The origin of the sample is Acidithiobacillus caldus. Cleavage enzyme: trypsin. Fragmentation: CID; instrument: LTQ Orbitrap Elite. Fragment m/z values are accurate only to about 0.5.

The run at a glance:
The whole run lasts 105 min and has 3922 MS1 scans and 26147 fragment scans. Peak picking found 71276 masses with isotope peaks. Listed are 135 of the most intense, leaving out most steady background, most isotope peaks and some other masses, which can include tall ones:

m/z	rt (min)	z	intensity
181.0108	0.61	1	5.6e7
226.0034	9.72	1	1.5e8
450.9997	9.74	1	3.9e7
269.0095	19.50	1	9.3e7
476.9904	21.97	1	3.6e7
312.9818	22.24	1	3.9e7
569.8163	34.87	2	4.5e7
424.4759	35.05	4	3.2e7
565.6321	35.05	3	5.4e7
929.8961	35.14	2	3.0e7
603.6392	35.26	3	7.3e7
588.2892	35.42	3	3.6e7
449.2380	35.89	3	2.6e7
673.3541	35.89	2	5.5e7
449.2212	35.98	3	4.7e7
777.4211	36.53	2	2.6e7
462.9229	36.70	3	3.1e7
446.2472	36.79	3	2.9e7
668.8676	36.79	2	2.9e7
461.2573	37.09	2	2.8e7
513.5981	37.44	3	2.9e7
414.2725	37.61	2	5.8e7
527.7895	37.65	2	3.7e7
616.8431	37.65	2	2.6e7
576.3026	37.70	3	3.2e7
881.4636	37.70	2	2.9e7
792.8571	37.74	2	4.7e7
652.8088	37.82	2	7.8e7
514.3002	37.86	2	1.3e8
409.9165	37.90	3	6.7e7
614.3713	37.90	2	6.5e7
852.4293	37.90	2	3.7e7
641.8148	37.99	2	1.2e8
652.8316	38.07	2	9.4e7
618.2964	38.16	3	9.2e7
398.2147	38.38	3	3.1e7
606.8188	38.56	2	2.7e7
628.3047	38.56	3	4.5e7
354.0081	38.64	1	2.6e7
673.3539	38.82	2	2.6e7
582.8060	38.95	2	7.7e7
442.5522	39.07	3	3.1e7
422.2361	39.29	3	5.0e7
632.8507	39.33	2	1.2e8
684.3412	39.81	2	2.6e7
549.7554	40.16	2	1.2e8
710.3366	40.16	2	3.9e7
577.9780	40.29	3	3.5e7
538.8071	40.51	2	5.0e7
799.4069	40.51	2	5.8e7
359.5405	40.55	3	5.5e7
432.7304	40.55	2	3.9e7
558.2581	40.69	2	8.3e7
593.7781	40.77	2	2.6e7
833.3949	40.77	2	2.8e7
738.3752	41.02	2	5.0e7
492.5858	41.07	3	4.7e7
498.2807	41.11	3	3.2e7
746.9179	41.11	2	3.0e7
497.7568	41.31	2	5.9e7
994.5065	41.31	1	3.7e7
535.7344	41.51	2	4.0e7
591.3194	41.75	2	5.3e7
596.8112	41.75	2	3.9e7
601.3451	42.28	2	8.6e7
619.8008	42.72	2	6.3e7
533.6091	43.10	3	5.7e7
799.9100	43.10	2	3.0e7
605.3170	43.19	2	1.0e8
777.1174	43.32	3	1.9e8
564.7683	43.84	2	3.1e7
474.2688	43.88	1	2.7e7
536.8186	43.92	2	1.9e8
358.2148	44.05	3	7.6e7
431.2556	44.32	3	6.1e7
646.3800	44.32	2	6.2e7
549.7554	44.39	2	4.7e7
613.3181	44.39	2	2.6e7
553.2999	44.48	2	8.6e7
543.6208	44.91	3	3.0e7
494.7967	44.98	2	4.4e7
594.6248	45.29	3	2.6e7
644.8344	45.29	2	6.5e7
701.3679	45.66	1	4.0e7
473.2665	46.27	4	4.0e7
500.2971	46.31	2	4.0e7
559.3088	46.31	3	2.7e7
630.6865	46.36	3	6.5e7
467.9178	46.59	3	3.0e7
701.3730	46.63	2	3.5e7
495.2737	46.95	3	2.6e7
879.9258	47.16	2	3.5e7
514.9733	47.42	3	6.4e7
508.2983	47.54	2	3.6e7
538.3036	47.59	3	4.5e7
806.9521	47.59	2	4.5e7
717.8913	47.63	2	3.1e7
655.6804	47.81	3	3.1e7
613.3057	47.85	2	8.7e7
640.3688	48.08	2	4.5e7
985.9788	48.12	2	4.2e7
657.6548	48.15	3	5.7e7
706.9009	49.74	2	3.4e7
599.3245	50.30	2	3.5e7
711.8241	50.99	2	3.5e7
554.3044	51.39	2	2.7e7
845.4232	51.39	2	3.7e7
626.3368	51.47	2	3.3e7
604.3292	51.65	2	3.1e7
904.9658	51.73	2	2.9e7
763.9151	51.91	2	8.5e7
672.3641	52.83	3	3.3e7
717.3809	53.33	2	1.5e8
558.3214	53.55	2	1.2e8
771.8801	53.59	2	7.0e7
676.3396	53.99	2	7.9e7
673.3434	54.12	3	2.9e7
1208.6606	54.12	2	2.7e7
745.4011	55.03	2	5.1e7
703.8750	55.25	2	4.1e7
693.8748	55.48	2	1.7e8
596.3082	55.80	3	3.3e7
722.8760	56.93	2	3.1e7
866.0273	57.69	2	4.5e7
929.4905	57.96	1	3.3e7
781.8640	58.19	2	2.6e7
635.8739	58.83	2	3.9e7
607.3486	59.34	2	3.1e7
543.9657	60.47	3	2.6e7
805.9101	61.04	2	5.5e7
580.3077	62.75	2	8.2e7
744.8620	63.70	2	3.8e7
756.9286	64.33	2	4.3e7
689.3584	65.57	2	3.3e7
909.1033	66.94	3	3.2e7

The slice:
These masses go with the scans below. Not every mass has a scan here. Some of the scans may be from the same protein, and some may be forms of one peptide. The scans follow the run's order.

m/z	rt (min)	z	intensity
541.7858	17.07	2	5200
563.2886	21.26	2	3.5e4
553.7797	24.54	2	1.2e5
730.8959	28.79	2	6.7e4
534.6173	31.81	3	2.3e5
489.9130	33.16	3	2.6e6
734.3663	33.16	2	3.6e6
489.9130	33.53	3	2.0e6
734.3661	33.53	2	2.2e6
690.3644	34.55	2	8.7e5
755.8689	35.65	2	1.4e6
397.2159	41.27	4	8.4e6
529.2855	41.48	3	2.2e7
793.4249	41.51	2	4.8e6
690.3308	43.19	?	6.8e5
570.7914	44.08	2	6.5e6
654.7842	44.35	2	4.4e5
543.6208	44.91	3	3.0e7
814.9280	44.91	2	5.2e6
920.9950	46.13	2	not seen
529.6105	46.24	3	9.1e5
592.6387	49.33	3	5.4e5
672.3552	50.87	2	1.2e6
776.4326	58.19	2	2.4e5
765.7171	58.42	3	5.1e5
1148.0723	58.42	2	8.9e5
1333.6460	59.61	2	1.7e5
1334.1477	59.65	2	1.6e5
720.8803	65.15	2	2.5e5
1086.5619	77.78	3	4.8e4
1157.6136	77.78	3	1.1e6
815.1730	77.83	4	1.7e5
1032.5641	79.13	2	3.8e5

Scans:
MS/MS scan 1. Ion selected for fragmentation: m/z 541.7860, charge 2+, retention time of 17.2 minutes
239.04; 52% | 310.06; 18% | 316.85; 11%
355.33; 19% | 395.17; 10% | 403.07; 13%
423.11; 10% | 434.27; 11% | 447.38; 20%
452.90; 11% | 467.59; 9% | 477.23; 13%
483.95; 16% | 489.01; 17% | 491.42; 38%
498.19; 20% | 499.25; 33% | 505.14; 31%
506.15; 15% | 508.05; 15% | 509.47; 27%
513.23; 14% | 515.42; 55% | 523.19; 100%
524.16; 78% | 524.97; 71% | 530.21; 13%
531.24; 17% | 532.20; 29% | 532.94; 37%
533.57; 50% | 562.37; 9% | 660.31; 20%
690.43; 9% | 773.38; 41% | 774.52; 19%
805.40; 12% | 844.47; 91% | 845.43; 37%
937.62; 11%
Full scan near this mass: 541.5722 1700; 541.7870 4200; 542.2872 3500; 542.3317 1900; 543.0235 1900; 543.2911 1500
Peak assignments: {"y3 +QQK": 403.07, "y4 +Q": 531.24, "y5 +E": 660.31, "y6 +L": 773.38, "y7 +A": 844.47, "y8^2 +H": 491.42, "b2 +TH": 239.04, "b3 +A": 310.06, "b4 +L": 423.11, "y4-H2O": 513.23, "a4": 395.17, "precursor-H2O^2": 532.94, "precursor-NH3^2": 533.57, "y6+i": 774.52, "y7+i": 845.43}
Top candidate: THALEQQQK
Est. probability: 0.99
From: Cell division coordinator CpoB (cpoB, A0A1E7YUB1)

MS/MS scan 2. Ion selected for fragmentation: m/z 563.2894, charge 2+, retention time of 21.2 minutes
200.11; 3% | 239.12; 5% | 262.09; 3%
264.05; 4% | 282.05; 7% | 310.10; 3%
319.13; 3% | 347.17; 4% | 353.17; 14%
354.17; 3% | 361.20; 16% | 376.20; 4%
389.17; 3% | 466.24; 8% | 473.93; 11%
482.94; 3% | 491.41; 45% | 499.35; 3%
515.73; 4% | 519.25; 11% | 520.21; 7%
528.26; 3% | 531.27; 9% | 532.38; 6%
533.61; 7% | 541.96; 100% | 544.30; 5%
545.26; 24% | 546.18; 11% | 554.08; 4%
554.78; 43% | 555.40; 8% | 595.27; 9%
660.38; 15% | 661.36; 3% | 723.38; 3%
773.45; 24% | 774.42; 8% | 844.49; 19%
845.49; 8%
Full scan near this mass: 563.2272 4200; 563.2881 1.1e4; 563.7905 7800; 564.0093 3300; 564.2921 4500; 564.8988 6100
Against scan 1, the neutral mass is about 43.01 Da heavier. The peaks in common include scan 1's y4, y5, y6, y7 and y8^2. Moved by the same mass: scan 1's b2 to 282.05, b3 to 353.17, b4 to 466.24.
Peak assignments: {"y4": 531.27, "y5 +E": 660.38, "y6 +L": 773.45, "y7 +A": 844.49, "y8^2 +H": 491.41, "b2 +(carb)-TH": 282.05, "b3 +A": 353.17, "b4 +L": 466.24, "b5 +E": 595.27, "b6 +Q": 723.38, "b2-H2O": 264.05, "precursor-H2O^2": 554.78, "b3+i": 354.17, "y5+i": 661.36, "y6+i": 774.42, "y7+i": 845.49}
Top candidate: (carb)-THALEQQQK
Est. probability: 0.90
From: Cell division coordinator CpoB (cpoB, A0A1E7YUB1)

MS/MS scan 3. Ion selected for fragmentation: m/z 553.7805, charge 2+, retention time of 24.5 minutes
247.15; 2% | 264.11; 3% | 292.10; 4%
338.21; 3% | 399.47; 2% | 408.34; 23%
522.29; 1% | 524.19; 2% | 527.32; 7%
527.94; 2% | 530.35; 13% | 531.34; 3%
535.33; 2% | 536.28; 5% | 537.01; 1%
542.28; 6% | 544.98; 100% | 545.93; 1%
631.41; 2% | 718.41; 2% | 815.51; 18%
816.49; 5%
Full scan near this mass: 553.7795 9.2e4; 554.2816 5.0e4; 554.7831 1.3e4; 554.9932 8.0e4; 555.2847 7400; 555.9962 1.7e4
Peak assignments: {"y5": 530.35, "y8 +PST": 815.51, "y8^2": 408.34, "b2 +QY": 292.10, "a2": 264.11, "precursor-H2O^2": 544.98, "y5+i": 531.34, "y8+i": 816.49}
Top candidate: QYPSTPSAQK
Est. probability: 0.90
From: Cell division coordinator CpoB (cpoB, A0A1E7YUB1)

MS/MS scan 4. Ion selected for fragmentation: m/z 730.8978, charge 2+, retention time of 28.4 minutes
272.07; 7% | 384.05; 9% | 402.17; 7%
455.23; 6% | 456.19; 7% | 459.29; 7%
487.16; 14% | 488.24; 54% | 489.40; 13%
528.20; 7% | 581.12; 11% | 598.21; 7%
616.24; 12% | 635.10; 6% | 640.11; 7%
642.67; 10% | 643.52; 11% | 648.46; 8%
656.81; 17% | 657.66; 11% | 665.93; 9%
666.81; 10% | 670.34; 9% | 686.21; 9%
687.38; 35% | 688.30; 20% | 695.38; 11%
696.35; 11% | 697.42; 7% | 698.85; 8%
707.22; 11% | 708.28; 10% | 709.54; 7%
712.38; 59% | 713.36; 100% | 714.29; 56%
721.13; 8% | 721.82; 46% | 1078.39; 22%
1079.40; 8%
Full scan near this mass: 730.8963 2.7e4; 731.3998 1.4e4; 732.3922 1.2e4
Peak assignments: -
Top candidate: none found

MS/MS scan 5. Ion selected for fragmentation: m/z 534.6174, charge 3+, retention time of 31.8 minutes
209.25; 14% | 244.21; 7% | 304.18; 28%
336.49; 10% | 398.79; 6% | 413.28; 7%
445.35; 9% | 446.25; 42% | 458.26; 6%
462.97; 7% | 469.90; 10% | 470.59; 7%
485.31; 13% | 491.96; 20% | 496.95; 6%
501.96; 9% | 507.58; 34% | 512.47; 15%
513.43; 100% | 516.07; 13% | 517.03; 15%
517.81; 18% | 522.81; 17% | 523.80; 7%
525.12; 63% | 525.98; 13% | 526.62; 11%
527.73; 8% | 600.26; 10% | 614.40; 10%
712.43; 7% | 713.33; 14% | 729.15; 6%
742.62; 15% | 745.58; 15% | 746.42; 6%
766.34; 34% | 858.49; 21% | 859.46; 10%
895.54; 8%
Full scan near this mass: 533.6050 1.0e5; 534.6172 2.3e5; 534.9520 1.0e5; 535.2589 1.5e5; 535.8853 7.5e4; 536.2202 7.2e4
Peak assignments: {"y2 +PK": 244.21, "y4 +LK": 485.31, "y5 +E": 614.40, "y7^2 +M(ox)Q": 445.35, "y8^2 +L": 501.96, "y12^3": 491.96, "b5": 600.26, "b6 +L": 713.33}
Top candidate: ERGEQLM(ox)QELKPK
Est. probability: 0.90
From: Uncharacterized protein (BAE27_15790, A0A1E7YXA0)

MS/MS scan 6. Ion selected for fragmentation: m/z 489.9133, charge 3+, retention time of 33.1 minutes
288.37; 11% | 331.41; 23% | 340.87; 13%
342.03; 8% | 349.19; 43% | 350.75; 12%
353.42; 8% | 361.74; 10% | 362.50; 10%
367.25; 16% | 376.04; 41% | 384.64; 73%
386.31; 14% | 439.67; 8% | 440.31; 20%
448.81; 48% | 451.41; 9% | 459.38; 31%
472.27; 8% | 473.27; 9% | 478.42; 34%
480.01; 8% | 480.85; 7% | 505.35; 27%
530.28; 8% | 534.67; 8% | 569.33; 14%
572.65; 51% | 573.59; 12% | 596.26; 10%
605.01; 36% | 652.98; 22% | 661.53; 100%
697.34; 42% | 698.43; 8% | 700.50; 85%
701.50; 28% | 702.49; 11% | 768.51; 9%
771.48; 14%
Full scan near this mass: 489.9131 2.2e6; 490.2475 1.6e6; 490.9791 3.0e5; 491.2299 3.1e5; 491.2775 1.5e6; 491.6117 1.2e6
Peak assignments: {"y3 +ALK": 331.41, "y4 +Q": 459.38, "y5 +L": 572.65, "y6 +Q": 700.50, "y6^2": 350.75, "y7 +A": 771.48, "y7^2": 386.31, "b7": 697.34, "b7^2": 349.19, "b8 +A": 768.51, "b8^2": 384.64, "b9^2 +Q": 448.81, "b10^2 +L": 505.35, "b11^2 +Q": 569.33, "b12^2 +A": 605.01, "b13^2 +L": 661.53, "y5+i": 573.59, "b7+i": 698.43, "y6+i": 701.50}
Top candidate: DHSGGNEAQLQALK
Est. probability: 0.99
From: Uncharacterized protein (BAE27_15790, A0A1E7YXA0)

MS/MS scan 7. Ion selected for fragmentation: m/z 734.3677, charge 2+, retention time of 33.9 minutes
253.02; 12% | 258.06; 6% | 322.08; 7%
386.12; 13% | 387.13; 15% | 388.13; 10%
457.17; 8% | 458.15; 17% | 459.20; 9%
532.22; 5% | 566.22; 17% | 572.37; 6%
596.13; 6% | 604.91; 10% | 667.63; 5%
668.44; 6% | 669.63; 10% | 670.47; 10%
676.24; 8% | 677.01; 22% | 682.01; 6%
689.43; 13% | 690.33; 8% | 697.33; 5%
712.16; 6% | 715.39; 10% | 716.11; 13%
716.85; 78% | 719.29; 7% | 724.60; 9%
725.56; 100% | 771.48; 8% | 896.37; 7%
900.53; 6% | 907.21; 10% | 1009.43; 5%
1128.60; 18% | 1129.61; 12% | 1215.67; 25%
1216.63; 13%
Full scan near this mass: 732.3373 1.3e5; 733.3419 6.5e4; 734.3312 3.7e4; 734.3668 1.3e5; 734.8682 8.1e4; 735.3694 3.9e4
Same neutral mass as scan 6, in a different charge state. The peaks in common include scan 6's b7, b12^2, y5, y7 and y7^2.
Peak assignments: {"y5": 572.37, "y7 +AQ": 771.48, "y7^2": 386.12, "y8 +E": 900.53, "y11 +GGN": 1128.60, "y12 +S": 1215.67, "y13^2 +H": 677.01, "b2 +DH": 253.02, "b7": 697.33, "b9 +AQ": 896.37, "b10 +L": 1009.43, "b12^2 +QA": 604.91, "b3-H2O": 322.08, "precursor-H2O^2": 725.56, "y11+i": 1129.61, "y12+i": 1216.63}
Top candidate: DHSGGNEAQLQALK
Est. probability: 0.99
From: Uncharacterized protein (BAE27_15790, A0A1E7YXA0)

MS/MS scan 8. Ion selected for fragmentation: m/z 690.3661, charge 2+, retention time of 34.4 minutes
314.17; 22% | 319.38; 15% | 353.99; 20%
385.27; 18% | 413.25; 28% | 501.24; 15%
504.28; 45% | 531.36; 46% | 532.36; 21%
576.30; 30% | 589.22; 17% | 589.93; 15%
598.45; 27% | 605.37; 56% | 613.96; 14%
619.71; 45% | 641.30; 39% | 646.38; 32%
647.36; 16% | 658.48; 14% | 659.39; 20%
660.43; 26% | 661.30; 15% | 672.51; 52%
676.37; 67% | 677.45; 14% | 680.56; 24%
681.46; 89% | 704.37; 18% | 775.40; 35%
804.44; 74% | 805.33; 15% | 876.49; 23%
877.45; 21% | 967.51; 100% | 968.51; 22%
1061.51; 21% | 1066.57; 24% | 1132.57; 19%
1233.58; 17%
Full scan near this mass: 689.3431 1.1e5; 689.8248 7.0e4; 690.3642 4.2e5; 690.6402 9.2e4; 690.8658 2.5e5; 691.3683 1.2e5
Peak assignments: {"y3 +ATK": 319.38, "y5 +GQ": 504.28, "y6 +T": 605.37, "y7 +A": 676.37, "y8 +Q": 804.44, "y9 +Y": 967.51, "y10 +V": 1066.57, "y11^2 +E": 598.45, "b3 +LAE": 314.17, "b4 +V": 413.25, "b5 +Y": 576.30, "b6 +Q": 704.37, "b7 +A": 775.40, "b8 +T": 876.49, "b10 +GQ": 1061.51, "b11 +A": 1132.57, "b12 +T": 1233.58, "y7-NH3": 659.39, "a4": 385.27, "precursor-H2O^2": 681.46, "y7+i": 677.45, "y8+i": 805.33, "y9+i": 968.51}
Top candidate: LAEVYQATGQATK
Est. probability: 0.99
From: Cell division coordinator CpoB (cpoB, A0A1E7YUB1)

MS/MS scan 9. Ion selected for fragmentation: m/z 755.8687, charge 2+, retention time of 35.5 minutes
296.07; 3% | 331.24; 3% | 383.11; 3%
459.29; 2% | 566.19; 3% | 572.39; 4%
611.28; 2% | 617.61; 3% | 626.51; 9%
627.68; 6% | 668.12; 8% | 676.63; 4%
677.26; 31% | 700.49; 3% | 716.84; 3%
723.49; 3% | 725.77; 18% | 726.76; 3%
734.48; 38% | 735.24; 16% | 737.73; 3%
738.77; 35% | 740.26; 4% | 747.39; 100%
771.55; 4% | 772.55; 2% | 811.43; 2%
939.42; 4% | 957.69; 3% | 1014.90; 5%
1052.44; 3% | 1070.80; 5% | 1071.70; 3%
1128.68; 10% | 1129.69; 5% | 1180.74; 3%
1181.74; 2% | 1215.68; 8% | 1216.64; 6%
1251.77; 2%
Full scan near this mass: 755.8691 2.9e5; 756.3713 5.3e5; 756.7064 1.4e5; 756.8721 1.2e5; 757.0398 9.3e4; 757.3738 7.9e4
Relative to scan 7, the neutral mass is about 43.00 Da heavier. The peaks in common include scan 7's y5, y7, y11, y12 and y13^2. Moved by the same mass, divided by the ion's charge: that scan's b2 to 296.07, b7 to 740.26, b9 to 939.42, b10 to 1052.44, b12^2 to 626.51.
Peak assignments: {"y3 +ALK": 331.24, "y4 +Q": 459.29, "y5 +L": 572.39, "y6 +Q": 700.49, "y7 +A": 771.55, "y11": 1128.68, "y12 +S": 1215.68, "y13^2 +H": 677.26, "b2 +(carb)-DH": 296.07, "b3 +S": 383.11, "b6 +GGN": 611.28, "b7 +E": 740.26, "b8 +A": 811.43, "b9 +Q": 939.42, "b10 +L": 1052.44, "b12^2 +QA": 626.51, "y13-H2O^2": 668.12, "y7+i": 772.55, "y11+i": 1129.69, "y12+i": 1216.64}
Top candidate: (carb)-DHSGGNEAQLQALK
Est. probability: 0.85
From: Uncharacterized protein (BAE27_15790, A0A1E7YXA0)

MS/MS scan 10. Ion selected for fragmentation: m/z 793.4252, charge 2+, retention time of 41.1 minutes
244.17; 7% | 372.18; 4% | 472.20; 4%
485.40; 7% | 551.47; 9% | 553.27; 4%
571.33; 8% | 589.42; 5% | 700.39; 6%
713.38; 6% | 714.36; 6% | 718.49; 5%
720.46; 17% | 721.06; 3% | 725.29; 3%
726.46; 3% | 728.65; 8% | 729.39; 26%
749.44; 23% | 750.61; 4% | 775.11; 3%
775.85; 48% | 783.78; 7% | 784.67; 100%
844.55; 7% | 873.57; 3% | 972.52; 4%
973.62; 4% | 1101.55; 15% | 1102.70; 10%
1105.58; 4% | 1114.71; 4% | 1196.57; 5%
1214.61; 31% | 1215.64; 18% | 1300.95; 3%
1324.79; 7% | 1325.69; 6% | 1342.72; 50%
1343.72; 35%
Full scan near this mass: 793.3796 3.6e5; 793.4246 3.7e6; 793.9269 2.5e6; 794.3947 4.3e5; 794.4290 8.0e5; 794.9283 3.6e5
Compared with scan 5, the neutral mass is about 15.99 Da lighter. The peaks in common include that scan's b6, y2 and y4.
Peak assignments: {"y2 +PK": 244.17, "y4 +LK": 485.40, "y7 +MQE": 873.57, "y9 +QL": 1114.71, "y12^2 +RGE": 729.39, "b4": 472.20, "b6 +QL": 713.38, "b7 +M": 844.55, "b8 +Q": 972.52, "b9 +E": 1101.55, "b9^2": 551.47, "b10 +L": 1214.61, "b11 +K": 1342.72, "b10-H2O": 1196.57, "b11-H2O": 1324.79, "precursor-H2O^2": 784.67, "b9+i": 1102.70, "b10+i": 1215.64, "b11+i": 1343.72}
Top candidate: ERGEQLMQELKPK
Est. probability: 0.99
From: Uncharacterized protein (BAE27_15790, A0A1E7YXA0)

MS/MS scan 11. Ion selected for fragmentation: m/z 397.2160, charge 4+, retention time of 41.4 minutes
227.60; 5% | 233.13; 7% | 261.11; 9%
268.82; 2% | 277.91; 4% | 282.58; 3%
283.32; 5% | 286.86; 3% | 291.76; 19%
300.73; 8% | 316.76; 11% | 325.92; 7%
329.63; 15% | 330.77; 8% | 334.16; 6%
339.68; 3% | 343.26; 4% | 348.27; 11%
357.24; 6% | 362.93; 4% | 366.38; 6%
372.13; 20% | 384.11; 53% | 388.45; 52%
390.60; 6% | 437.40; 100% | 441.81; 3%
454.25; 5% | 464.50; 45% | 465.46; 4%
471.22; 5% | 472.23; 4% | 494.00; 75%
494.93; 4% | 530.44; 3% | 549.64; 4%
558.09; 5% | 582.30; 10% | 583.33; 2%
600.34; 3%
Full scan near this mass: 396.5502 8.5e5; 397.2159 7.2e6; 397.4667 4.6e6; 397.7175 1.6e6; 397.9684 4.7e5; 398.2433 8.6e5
Compared with scan 5, the neutral mass is about 16.00 Da lighter. The peaks in common include that scan's b5. Moved by the same mass, divided by the ion's charge: scan 5's y7^2 to 437.40, y8^2 to 494.00.
Peak assignments: {"y7^2": 437.40, "y8^2 +L": 494.00, "y8^3": 329.63, "b3 +ERG": 343.26, "b5 +EQ": 600.34, "b5^2": 300.73, "b4-H2O": 454.25, "b5-H2O": 582.30, "b6-H2O^2": 348.27, "y3 or y6^2": 372.13}
Top candidate: ERGEQLMQELKPK
Est. probability: 0.90
From: Uncharacterized protein (BAE27_15790, A0A1E7YXA0)

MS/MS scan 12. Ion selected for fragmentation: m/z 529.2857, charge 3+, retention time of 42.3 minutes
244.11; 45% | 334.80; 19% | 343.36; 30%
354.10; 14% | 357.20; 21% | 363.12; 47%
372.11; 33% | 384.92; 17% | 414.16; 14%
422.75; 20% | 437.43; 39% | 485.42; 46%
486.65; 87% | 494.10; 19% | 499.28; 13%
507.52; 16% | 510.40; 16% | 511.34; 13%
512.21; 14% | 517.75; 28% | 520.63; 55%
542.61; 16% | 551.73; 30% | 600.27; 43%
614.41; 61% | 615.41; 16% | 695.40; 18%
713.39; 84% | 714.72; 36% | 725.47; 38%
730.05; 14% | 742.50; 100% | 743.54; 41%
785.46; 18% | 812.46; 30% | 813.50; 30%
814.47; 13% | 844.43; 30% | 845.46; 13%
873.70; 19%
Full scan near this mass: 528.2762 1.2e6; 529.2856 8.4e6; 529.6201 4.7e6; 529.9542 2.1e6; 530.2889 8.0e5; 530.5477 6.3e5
The same neutral mass as scan 11, in a different charge state. Shared peaks include that scan's b5, y7^2 and y8^2.
Peak assignments: {"y2 +PK": 244.11, "y4 +LK": 485.42, "y5 +E": 614.41, "y6 +Q": 742.50, "y7^2 +M": 437.43, "y8^2 +L": 494.10, "b5": 600.27, "b6 +L": 713.39, "b6^2": 357.20, "b7 +M": 844.43, "b7^2": 422.75, "b9^2 +QE": 551.73, "b6-H2O": 695.40, "y6^2 or y3": 372.11, "b8^2 or y12^3": 486.65, "y5+i": 615.41, "y6+i": 743.54, "b7+i": 845.46}
Top candidate: ERGEQLMQELKPK
Est. probability: 0.99
From: Uncharacterized protein (BAE27_15790, A0A1E7YXA0)

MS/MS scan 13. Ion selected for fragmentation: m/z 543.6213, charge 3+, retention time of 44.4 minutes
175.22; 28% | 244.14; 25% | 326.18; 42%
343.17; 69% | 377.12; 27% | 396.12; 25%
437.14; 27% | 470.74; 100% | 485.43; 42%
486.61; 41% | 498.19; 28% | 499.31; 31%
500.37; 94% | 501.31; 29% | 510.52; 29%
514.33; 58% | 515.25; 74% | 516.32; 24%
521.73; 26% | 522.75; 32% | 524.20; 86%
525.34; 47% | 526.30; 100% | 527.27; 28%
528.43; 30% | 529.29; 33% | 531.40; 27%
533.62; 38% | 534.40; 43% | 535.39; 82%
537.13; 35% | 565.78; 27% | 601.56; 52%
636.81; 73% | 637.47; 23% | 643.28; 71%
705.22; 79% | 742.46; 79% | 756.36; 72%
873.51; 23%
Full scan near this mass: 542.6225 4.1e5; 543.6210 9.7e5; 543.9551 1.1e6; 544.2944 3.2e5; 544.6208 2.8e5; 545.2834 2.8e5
Compared with scan 10, this peptide measures about 43.01 Da heavier. Shared peaks include scan 10's y2, y4 and y7. Shifted by that mass: scan 10's b4 to 515.25, b6 to 756.36.
Peak assignments: {"y2 +PK": 244.14, "y4 +LK": 485.43, "y6 +QE": 742.46, "y7 +M": 873.51, "y7^2": 437.14, "b4": 515.25, "b5 +Q": 643.28, "b6 +L": 756.36, "b4-NH3": 498.19, "b4+i": 516.32}
Top candidate: (carb)-ERGEQLMQELKPK
Est. probability: 0.85
From: Uncharacterized protein (BAE27_15790, A0A1E7YXA0)

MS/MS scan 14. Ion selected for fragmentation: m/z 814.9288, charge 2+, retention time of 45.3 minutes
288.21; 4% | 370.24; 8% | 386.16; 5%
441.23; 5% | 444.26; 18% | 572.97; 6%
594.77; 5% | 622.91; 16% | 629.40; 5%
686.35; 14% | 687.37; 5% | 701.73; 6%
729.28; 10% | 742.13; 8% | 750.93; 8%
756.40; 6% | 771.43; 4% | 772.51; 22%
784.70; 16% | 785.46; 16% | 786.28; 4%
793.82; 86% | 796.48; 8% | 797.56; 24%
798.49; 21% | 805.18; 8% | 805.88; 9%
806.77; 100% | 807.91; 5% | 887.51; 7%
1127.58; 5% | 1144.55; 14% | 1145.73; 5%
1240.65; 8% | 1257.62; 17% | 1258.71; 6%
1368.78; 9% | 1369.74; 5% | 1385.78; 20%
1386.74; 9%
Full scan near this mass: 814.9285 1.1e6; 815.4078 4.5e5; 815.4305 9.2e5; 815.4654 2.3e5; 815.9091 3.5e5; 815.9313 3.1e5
Against scan 10, this peptide measures about 43.01 Da heavier. The peaks in common include that scan's y12^2. Shifted by that mass, divided by the ion's charge: scan 10's b6 to 756.40, b7 to 887.51, b9 to 1144.55, b9^2 to 572.97, b10 to 1257.62.
Peak assignments: {"y12^2": 729.28, "b3 +(carb)-ERG": 386.16, "b6 +EQL": 756.40, "b7 +M": 887.51, "b7^2": 444.26, "b9 +QE": 1144.55, "b9^2": 572.97, "b10 +L": 1257.62, "b10^2": 629.40, "b11 +K": 1385.78, "b12^2 +P": 742.13, "b9-NH3": 1127.58, "b10-NH3": 1240.65, "b11-NH3": 1368.78, "precursor-H2O^2": 805.88, "precursor-NH3^2": 806.77, "b9+i": 1145.73, "b10+i": 1258.71, "b11-NH3+i": 1369.74, "b11+i": 1386.74}
Top candidate: (carb)-ERGEQLMQELKPK
Est. probability: 0.75
From: Uncharacterized protein (BAE27_15790, A0A1E7YXA0), if the peptide is right

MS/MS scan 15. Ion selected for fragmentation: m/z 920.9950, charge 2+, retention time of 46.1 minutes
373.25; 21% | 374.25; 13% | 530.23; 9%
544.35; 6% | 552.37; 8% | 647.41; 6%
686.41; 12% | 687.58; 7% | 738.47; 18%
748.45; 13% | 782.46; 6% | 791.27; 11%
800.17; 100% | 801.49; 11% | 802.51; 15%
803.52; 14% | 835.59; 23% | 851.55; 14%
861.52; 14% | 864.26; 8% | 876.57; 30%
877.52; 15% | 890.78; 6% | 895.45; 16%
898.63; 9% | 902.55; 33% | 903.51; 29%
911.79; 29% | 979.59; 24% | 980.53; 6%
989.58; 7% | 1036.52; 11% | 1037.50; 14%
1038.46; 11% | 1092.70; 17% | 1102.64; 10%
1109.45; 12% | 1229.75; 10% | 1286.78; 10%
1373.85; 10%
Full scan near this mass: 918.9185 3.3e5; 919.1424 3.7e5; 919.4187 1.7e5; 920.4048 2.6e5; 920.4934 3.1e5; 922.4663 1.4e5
Peak assignments: {"y4": 552.37, "y6 +GE": 738.47, "y7 +L": 851.55, "y8 +Q": 979.59, "y9 +I": 1092.70, "y10 +H": 1229.75, "y11 +G": 1286.78, "y12 +S": 1373.85, "y14^2 +PQ": 800.17, "y15^2 +A": 835.59, "y16^2 +G": 864.26, "b8": 748.45, "b9 +I": 861.52, "b10 +Q": 989.58, "b11 +L": 1102.64, "precursor-H2O^2": 911.79, "y8+i": 980.53}
Top candidate: IGAPQSGHIQLGETLYR with an M+1 precursor
Est. probability: 0.99
From: Uncharacterized protein (BAE27_08260, A0A1E7YU99)

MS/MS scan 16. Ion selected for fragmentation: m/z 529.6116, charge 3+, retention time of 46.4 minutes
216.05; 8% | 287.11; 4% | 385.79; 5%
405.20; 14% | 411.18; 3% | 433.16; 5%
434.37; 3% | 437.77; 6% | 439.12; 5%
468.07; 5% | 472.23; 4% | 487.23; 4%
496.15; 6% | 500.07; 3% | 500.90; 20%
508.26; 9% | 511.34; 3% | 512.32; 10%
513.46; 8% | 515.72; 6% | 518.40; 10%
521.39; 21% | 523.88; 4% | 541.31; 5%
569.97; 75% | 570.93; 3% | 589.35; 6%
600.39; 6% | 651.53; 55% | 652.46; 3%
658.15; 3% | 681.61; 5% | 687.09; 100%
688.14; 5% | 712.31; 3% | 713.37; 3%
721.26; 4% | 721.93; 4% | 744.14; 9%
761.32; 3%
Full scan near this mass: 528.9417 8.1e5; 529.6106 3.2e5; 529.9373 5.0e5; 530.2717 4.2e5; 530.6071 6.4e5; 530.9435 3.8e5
Relative to scan 12, this peptide measures about 0.98 Da heavier. Shared peaks include that scan's b5, b6 and y7^2.
Peak assignments: {"y7^2": 437.77, "y11^2": 651.53, "b4": 472.23, "b5 +Q": 600.39, "b6 +L": 713.37, "b8^2 +MQ(deam)": 487.23}
Top candidate: ERGEQLMQ(deam)ELKPK
Est. probability: 0.70
From: Uncharacterized protein (BAE27_15790, A0A1E7YXA0), if the peptide is right

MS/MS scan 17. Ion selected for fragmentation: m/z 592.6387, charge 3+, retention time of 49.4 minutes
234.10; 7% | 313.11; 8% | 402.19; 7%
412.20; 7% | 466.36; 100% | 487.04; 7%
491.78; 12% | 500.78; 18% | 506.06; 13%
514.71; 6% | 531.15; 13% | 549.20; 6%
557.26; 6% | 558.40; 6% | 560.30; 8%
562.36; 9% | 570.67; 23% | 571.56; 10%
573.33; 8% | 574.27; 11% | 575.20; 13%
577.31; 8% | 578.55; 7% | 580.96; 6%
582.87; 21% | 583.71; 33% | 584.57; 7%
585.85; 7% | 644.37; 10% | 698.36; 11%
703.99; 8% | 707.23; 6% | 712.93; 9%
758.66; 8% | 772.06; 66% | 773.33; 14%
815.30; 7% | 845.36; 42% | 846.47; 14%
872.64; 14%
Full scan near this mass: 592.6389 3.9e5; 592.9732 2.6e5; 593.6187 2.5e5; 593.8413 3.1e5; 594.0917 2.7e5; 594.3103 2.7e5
Peak assignments: {"y2 +SK": 234.10, "y8^2": 466.36, "y13^2": 758.66, "y13^3": 506.06, "b5": 574.27, "b7 +RD": 845.36, "b12^2": 707.23, "b13^2 +E": 772.06, "b14^2 +S": 815.30, "y6-H2O": 644.37, "b10-H2O^2": 577.31, "b12-H2O^2": 698.36, "b7+i": 846.47}
Top candidate: MEAEIRDLRGELESK
Est. probability: 0.65
From: Cell division coordinator CpoB (cpoB, A0A1E7YUB1), if the peptide is right

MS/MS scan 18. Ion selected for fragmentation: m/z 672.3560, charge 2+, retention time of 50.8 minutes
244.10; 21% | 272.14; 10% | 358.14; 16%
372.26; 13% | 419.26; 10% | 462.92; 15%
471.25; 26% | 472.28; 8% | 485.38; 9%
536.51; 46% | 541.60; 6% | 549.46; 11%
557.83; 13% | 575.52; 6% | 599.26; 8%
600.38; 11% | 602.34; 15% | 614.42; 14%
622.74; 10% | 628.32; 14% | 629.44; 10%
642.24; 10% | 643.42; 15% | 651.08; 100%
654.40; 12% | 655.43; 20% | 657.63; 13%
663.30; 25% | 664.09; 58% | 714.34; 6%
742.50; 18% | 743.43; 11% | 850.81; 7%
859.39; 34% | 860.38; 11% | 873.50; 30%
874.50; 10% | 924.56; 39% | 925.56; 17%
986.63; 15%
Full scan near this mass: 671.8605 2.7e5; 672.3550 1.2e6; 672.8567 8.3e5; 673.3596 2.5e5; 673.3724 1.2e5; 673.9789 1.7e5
Against scan 13, this peptide measures about 285.14 Da lighter. The peaks in common include that scan's y2, y4, y6 and y7. Shifted by that mass: that scan's b5 to 358.14 (b3 here), b6 to 471.25 (b4 here).
Peak assignments: {"y2 +PK": 244.10, "y3 +K": 372.26, "y4 +L": 485.38, "y5 +E": 614.42, "y6 +Q": 742.50, "y7 +M": 873.50, "y8 +L": 986.63, "y9^2 +Q": 557.83, "b3 +(carb)-GEQ": 358.14, "b4 +L": 471.25, "b5 +M": 602.34, "b7 +QE": 859.39, "b10^2 +LKP": 599.26, "precursor-H2O^2": 663.30, "b4+i": 472.28, "y6+i": 743.43, "b7+i": 860.38, "y7+i": 874.50}
Top candidate: (carb)-GEQLMQELKPK
Est. probability: 0.90
From: Uncharacterized protein (BAE27_15790, A0A1E7YXA0)

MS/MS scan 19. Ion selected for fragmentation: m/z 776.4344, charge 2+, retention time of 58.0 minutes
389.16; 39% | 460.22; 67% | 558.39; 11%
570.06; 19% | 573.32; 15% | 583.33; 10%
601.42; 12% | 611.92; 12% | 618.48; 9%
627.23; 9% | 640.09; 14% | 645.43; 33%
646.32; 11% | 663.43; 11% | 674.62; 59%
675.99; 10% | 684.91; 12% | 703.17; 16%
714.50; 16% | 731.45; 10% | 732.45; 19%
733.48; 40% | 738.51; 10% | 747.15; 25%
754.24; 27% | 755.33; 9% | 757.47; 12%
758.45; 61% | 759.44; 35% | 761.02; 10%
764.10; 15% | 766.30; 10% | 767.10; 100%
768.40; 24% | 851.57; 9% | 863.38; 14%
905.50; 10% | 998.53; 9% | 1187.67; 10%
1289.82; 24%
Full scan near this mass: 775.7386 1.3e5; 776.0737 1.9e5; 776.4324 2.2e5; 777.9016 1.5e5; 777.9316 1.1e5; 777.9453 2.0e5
Peak assignments: {"y6": 732.45, "y8 +HE": 998.53, "b11": 1289.82, "b11^2": 645.43, "y11^2 or a6": 663.43, "precursor-H2O^2": 767.10}
Top candidate: LIVIDHEARLEPF
Est. probability: 0.90
From: Uncharacterized protein (BAE27_08260, A0A1E7YU99)

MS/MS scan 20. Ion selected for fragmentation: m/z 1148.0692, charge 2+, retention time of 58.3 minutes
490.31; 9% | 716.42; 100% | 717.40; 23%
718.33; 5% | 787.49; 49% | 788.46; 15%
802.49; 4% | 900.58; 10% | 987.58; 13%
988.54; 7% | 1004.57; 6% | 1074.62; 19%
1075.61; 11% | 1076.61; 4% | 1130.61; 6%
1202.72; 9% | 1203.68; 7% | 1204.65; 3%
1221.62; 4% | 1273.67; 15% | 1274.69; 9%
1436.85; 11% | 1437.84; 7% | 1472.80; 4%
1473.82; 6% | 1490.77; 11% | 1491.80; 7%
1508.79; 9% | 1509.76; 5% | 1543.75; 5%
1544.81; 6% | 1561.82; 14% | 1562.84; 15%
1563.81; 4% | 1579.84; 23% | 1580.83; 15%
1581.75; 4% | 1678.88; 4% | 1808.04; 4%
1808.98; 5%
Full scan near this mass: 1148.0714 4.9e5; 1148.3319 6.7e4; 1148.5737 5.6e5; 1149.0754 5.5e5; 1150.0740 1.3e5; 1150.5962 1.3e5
Peak assignments: {"y4": 490.31, "y6 +PE": 716.42, "y7 +A": 787.49, "y8 +L": 900.58, "y9 +S": 987.58, "y10 +S": 1074.62, "y11 +Q": 1202.72, "y12 +A": 1273.67, "y13 +Y": 1436.85, "y15 +NQ": 1678.88, "y16 +E": 1808.04, "b11": 1221.62, "b14 +SSL": 1508.79, "b15 +A": 1579.84, "b14-H2O": 1490.77, "b15-H2O": 1561.82, "b15-NH3": 1562.84, "y6+i": 717.40, "y7+i": 788.46, "y9+i": 988.54, "y12+i": 1274.69, "y13+i": 1437.84, "b14+i": 1509.76, "b15-NH3+i": 1563.81, "b15+i": 1580.83, "y16+i": 1808.98}
Top candidate: SLSTVENQYAQSSLAPEAMLR
Est. probability: 0.99
From: Cell division coordinator CpoB (cpoB, A0A1E7YUB1)

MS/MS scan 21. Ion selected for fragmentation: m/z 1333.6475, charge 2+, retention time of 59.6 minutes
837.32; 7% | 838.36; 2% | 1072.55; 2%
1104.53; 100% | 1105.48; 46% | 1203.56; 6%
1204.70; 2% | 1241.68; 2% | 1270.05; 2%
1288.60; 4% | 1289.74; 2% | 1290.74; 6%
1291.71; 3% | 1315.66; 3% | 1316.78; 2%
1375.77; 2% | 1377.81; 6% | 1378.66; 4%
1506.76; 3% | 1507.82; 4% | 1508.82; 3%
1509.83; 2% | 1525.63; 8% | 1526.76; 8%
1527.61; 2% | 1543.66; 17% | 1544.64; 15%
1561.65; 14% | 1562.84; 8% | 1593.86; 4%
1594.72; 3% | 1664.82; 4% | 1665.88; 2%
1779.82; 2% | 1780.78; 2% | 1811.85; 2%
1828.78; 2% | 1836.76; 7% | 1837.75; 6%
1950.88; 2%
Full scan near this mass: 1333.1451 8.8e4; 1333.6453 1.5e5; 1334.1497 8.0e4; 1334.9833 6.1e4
Peak assignments: {"y7": 837.32, "y10 +PGL": 1104.53, "y11 +V": 1203.56, "y12 +S": 1290.74, "y13 +S": 1377.81, "y14 +E": 1506.76, "y15 +S": 1593.86, "y16 +A": 1664.82, "y18 +GD": 1836.76, "b12": 1072.55, "b14 +SE": 1288.60, "b15 +S": 1375.77, "b17 +SV": 1561.65, "b20 +PGL": 1828.78, "b17-H2O": 1543.66, "b20-NH3": 1811.85, "y7+i": 838.36, "y10+i": 1105.48, "y11+i": 1204.70, "b14+i": 1289.74, "y12+i": 1291.71, "y13+i": 1378.66, "b17-H2O+i": 1544.64, "b17+i": 1562.84, "y15+i": 1594.72, "y16+i": 1665.88, "y18+i": 1837.75}
Top candidate: TSNALASALGDASESSVPGLGQADYQR with an M+1 precursor
Est. probability: 0.90
From: Cell division coordinator CpoB (cpoB, A0A1E7YUB1)

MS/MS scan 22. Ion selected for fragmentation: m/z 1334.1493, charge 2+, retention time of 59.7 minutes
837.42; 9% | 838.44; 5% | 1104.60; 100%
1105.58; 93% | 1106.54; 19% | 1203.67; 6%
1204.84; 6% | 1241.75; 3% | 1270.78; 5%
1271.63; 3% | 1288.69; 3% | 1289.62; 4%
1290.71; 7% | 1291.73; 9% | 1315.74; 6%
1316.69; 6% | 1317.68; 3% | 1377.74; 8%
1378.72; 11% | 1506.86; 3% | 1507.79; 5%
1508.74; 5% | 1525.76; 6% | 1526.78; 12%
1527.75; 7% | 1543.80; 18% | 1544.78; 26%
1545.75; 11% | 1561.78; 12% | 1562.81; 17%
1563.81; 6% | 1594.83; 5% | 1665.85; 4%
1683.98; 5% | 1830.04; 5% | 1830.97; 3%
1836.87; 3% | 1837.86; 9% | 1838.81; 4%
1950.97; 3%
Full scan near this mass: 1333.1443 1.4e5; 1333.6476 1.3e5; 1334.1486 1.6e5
Peak assignments: {"y7": 837.42, "y10 +PGL": 1104.60, "y11 +V": 1203.67, "y12 +S": 1290.71, "y13 +S": 1377.74, "y14 +E": 1506.86, "y18": 1836.87, "b14": 1288.69, "b17 +SSV": 1561.78, "b14-H2O": 1270.78, "b17-H2O": 1543.80, "b17-NH3": 1544.78, "y7+i": 838.44, "b17-NH3+i": 1545.75}
Top candidate: TSNALASALGDASESSVPGLGQADYQR with an M+2 precursor
Est. probability: 0.45
Next best: TSNALASALGDASESSVPGLGQ(deam)ADYQR with an M+1 precursor (prob. 0.20); TSNALASALGDASESSVPGLGQADYQ(deam)R with an M+1 precursor (prob. 0.20)
Deamidation and a 13C precursor both add about 1 Da.
From: Cell division coordinator CpoB (cpoB, A0A1E7YUB1)

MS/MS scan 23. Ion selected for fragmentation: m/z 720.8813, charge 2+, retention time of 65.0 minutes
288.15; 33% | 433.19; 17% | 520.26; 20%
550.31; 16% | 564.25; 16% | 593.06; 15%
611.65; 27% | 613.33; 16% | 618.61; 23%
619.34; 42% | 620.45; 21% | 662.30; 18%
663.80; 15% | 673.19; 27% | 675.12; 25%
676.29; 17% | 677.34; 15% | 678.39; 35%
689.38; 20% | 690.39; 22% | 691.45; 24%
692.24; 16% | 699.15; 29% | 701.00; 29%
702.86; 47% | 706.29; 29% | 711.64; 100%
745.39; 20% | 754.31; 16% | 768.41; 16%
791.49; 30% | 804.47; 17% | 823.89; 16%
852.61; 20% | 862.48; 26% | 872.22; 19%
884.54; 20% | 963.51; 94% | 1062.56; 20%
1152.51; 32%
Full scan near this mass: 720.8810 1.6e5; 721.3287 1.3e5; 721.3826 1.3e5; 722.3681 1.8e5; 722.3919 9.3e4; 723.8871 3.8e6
Peak assignments: {"y2 +IR": 288.15, "y4 +DF": 550.31, "y5 +Q": 678.39, "y6 +L": 791.49, "y7 +A": 862.48, "y8 +T": 963.51, "y9 +V": 1062.56, "b8-H2O": 745.39, "precursor-H2O^2": 711.64}
Top candidate: YGSAVTALQDFIR
Est. probability: 0.99
From: Cell division coordinator CpoB (cpoB, A0A1E7YUB1)

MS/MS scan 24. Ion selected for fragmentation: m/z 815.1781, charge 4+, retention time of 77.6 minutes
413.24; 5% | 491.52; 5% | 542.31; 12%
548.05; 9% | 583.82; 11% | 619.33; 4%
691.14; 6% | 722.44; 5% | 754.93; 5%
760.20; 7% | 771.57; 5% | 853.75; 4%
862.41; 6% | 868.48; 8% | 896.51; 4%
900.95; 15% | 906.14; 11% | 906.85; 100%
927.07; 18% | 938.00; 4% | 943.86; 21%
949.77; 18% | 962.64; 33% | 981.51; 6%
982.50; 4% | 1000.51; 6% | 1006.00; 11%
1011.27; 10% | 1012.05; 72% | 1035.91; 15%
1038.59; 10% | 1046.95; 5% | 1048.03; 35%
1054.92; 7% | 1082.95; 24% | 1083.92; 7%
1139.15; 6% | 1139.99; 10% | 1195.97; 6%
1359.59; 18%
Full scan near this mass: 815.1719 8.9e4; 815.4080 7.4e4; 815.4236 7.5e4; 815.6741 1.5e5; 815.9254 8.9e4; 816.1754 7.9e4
Peak assignments: {"y7": 771.57, "y16^2": 862.41, "y21^2": 1082.95, "y22^2 +L": 1139.15, "y23^2 +I": 1195.97, "b3 +PEW": 413.24, "b4 +E": 542.31, "b7 +PTQ": 868.48, "b8 +I": 981.51, "b9^2 +L": 548.05, "y28^3 or y19^2": 1011.27, "b8+i": 982.50}
Top candidate: PEWEPTQILAAVAEVRDHSGGNEAQLQALK
Est. probability: 0.90
From: Uncharacterized protein (BAE27_15790, A0A1E7YXA0)

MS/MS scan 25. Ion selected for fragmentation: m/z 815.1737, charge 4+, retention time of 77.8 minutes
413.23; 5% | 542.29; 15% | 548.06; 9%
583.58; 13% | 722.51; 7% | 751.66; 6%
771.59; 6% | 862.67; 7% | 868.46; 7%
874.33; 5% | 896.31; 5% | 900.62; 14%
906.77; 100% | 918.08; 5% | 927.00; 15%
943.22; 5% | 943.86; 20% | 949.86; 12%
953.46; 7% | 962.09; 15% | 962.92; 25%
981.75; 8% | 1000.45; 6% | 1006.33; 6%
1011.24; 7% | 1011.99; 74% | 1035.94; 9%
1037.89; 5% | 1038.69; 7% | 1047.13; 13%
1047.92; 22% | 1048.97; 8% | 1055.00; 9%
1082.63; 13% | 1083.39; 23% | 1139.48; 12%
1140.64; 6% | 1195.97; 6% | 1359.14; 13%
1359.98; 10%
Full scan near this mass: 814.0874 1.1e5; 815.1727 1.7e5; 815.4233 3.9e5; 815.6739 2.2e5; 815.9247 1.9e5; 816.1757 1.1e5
The same precursor as scan 24 and at about the same time. Shared peaks include scan 24's b4, b7, b8, b9^2, y7, y21^2, y22^2 and y23^2.
Peak assignments: {"y7": 771.59, "y8 +E": 900.62, "y18^2": 962.09, "y19^2 +V": 1011.99, "y20^2 +A": 1047.13, "y21^2 +A": 1082.63, "y22^2 +L": 1139.48, "y23^2 +I": 1195.97, "y26^2 +PTQ": 1359.14, "b3 +PEW": 413.23, "b4 +E": 542.29, "b7 +PTQ": 868.46, "b8 +I": 981.75, "b9^2 +L": 548.06, "b10^2 +A": 583.58, "b28^3": 1000.45}
Top candidate: PEWEPTQILAAVAEVRDHSGGNEAQLQALK
Est. probability: 0.90
From: Uncharacterized protein (BAE27_15790, A0A1E7YXA0)

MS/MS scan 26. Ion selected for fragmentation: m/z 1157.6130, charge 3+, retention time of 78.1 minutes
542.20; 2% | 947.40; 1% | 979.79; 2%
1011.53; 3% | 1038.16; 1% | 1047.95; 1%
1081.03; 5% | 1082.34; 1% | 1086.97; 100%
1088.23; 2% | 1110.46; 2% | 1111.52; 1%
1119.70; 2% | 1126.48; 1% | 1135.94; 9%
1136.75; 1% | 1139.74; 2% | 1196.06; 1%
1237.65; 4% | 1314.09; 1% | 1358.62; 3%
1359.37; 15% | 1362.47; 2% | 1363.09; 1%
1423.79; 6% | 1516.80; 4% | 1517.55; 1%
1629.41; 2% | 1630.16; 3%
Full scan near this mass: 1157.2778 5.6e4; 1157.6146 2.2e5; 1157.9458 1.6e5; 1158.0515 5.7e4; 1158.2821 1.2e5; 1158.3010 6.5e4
Peak assignments: {"y22^2": 1139.74, "y26^2": 1359.37, "y27^2 +E": 1423.79, "y28^2 +W": 1516.80, "y28^3": 1011.53, "y30^2 +PE": 1630.16, "y30^3": 1086.97, "y30-H2O^3": 1081.03}
Top candidate: LVPEWEPTQILAAVAEVRDHSGGN(deam)EAQLQALK
Est. probability: 0.10
Next best: LVPEWEPTQILAAVAEVRDHSGGNEAQ(deam)LQALK (prob. 0.05); LVPEWEPTQILAAVAEVRDHSGGNEAQLQ(deam)ALK (prob. 0.05); LVPEWEPTQ(deam)ILAAVAEVRDHSGGNEAQLQALK (prob. 0.05)
The peaks do not settle the modification site.
From: Uncharacterized protein (BAE27_15790, A0A1E7YXA0), if the peptide is right

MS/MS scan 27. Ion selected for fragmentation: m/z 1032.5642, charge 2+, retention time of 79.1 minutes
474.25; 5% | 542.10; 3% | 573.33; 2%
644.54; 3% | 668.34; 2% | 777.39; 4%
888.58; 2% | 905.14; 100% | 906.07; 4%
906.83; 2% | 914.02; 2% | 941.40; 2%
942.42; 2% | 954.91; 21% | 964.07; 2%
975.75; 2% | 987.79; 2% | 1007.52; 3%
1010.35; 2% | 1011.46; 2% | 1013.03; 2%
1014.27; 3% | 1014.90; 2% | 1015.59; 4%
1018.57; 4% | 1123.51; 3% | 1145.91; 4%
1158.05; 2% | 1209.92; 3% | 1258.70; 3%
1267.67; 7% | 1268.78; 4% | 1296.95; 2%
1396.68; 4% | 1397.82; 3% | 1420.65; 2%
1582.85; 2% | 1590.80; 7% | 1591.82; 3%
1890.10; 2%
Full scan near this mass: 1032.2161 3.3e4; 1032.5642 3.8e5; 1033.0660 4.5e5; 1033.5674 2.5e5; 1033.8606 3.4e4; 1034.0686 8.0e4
Peak assignments: {"y4": 474.25, "y5 +V": 573.33, "y9": 941.40, "y12 +PTQ": 1267.67, "y13 +E": 1396.68, "y14 +W": 1582.85, "y16^2 +PE": 905.14, "y17^2 +V": 954.91, "b5": 668.34, "b9": 1123.51, "b12 +ILA": 1420.65, "b14 +AV": 1590.80, "y12+i": 1268.78, "y13+i": 1397.82, "b14+i": 1591.82}
Top candidate: (carb)-LVPEWEPTQILAAVAEVR
Est. probability: 0.90
From: Uncharacterized protein (BAE27_15790, A0A1E7YXA0)

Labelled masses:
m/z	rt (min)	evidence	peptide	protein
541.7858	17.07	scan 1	THALEQQQK	cpoB
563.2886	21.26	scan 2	(carb)-THALEQQQK	cpoB
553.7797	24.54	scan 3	QYPSTPSAQK	cpoB
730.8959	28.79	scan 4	not assigned	-
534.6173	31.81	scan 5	ERGEQLM(ox)QELKPK	Uncharacterized protein (A0A1E7YXA0)
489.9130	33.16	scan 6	DHSGGNEAQLQALK	Uncharacterized protein (A0A1E7YXA0)
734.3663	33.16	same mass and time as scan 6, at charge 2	DHSGGNEAQLQALK	Uncharacterized protein (A0A1E7YXA0)
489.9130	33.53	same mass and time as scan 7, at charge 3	DHSGGNEAQLQALK	Uncharacterized protein (A0A1E7YXA0)
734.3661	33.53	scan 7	DHSGGNEAQLQALK	Uncharacterized protein (A0A1E7YXA0)
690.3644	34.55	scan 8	LAEVYQATGQATK	cpoB
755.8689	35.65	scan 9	(carb)-DHSGGNEAQLQALK	Uncharacterized protein (A0A1E7YXA0)
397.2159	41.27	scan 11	ERGEQLMQELKPK	Uncharacterized protein (A0A1E7YXA0)
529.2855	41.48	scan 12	ERGEQLMQELKPK	Uncharacterized protein (A0A1E7YXA0)
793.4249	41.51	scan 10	ERGEQLMQELKPK	Uncharacterized protein (A0A1E7YXA0)
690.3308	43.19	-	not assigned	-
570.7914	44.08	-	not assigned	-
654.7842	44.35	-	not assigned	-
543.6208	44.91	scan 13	(carb)-ERGEQLMQELKPK	Uncharacterized protein (A0A1E7YXA0)
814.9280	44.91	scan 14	(carb)-ERGEQLMQELKPK (uncertain)	Uncharacterized protein (A0A1E7YXA0), if the peptide is right
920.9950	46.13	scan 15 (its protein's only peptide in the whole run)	IGAPQSGHIQLGETLYR with an M+1 precursor	Uncharacterized protein (A0A1E7YU99) (rests on one peptide)
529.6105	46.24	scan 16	ERGEQLMQ(deam)ELKPK (uncertain)	Uncharacterized protein (A0A1E7YXA0), if the peptide is right
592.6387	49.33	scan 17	MEAEIRDLRGELESK (uncertain)	cpoB, if the peptide is right
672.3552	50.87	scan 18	(carb)-GEQLMQELKPK	Uncharacterized protein (A0A1E7YXA0)
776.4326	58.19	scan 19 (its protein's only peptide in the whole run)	LIVIDHEARLEPF	Uncharacterized protein (A0A1E7YU99) (rests on one peptide)
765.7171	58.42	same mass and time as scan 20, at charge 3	SLSTVENQYAQSSLAPEAMLR	cpoB
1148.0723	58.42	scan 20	SLSTVENQYAQSSLAPEAMLR	cpoB
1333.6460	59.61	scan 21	TSNALASALGDASESSVPGLGQADYQR with an M+1 precursor	cpoB
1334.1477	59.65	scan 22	TSNALASALGDASESSVPGLGQADYQR with an M+2 precursor (uncertain)	cpoB
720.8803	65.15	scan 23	YGSAVTALQDFIR	cpoB
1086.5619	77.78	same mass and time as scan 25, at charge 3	PEWEPTQILAAVAEVRDHSGGNEAQLQALK	Uncharacterized protein (A0A1E7YXA0)
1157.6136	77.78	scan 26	LVPEWEPTQILAAVAEVRDHSGGN(deam)EAQLQALK (only a guess)	Uncharacterized protein (A0A1E7YXA0), if the peptide is right
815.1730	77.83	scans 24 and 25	PEWEPTQILAAVAEVRDHSGGNEAQLQALK	Uncharacterized protein (A0A1E7YXA0)
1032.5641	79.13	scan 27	(carb)-LVPEWEPTQILAAVAEVR	Uncharacterized protein (A0A1E7YXA0)

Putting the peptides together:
- Scans 1, 2, 3, 8, 20, 21, 22 and 23: 6 peptides of Cell division coordinator CpoB (cpoB, A0A1E7YUB1). These scans cover residues 85-93, 134-160, 170-182, 213-246 and 257-266 of its 276 residues. Scan 17 may belong here too.
- Scans 5, 6, 7, 9, 10, 11, 12, 13, 18, 24, 25 and 27: 5 peptides of Uncharacterized protein (BAE27_15790, A0A1E7YXA0). These scans cover residues 69-113 of its 122 residues. Scans 14, 16 and 26 may belong here too.
- Scans 15 and 19: 2 peptides of Uncharacterized protein (BAE27_08260, A0A1E7YU99). These scans cover residues 63-92 of its 92 residues.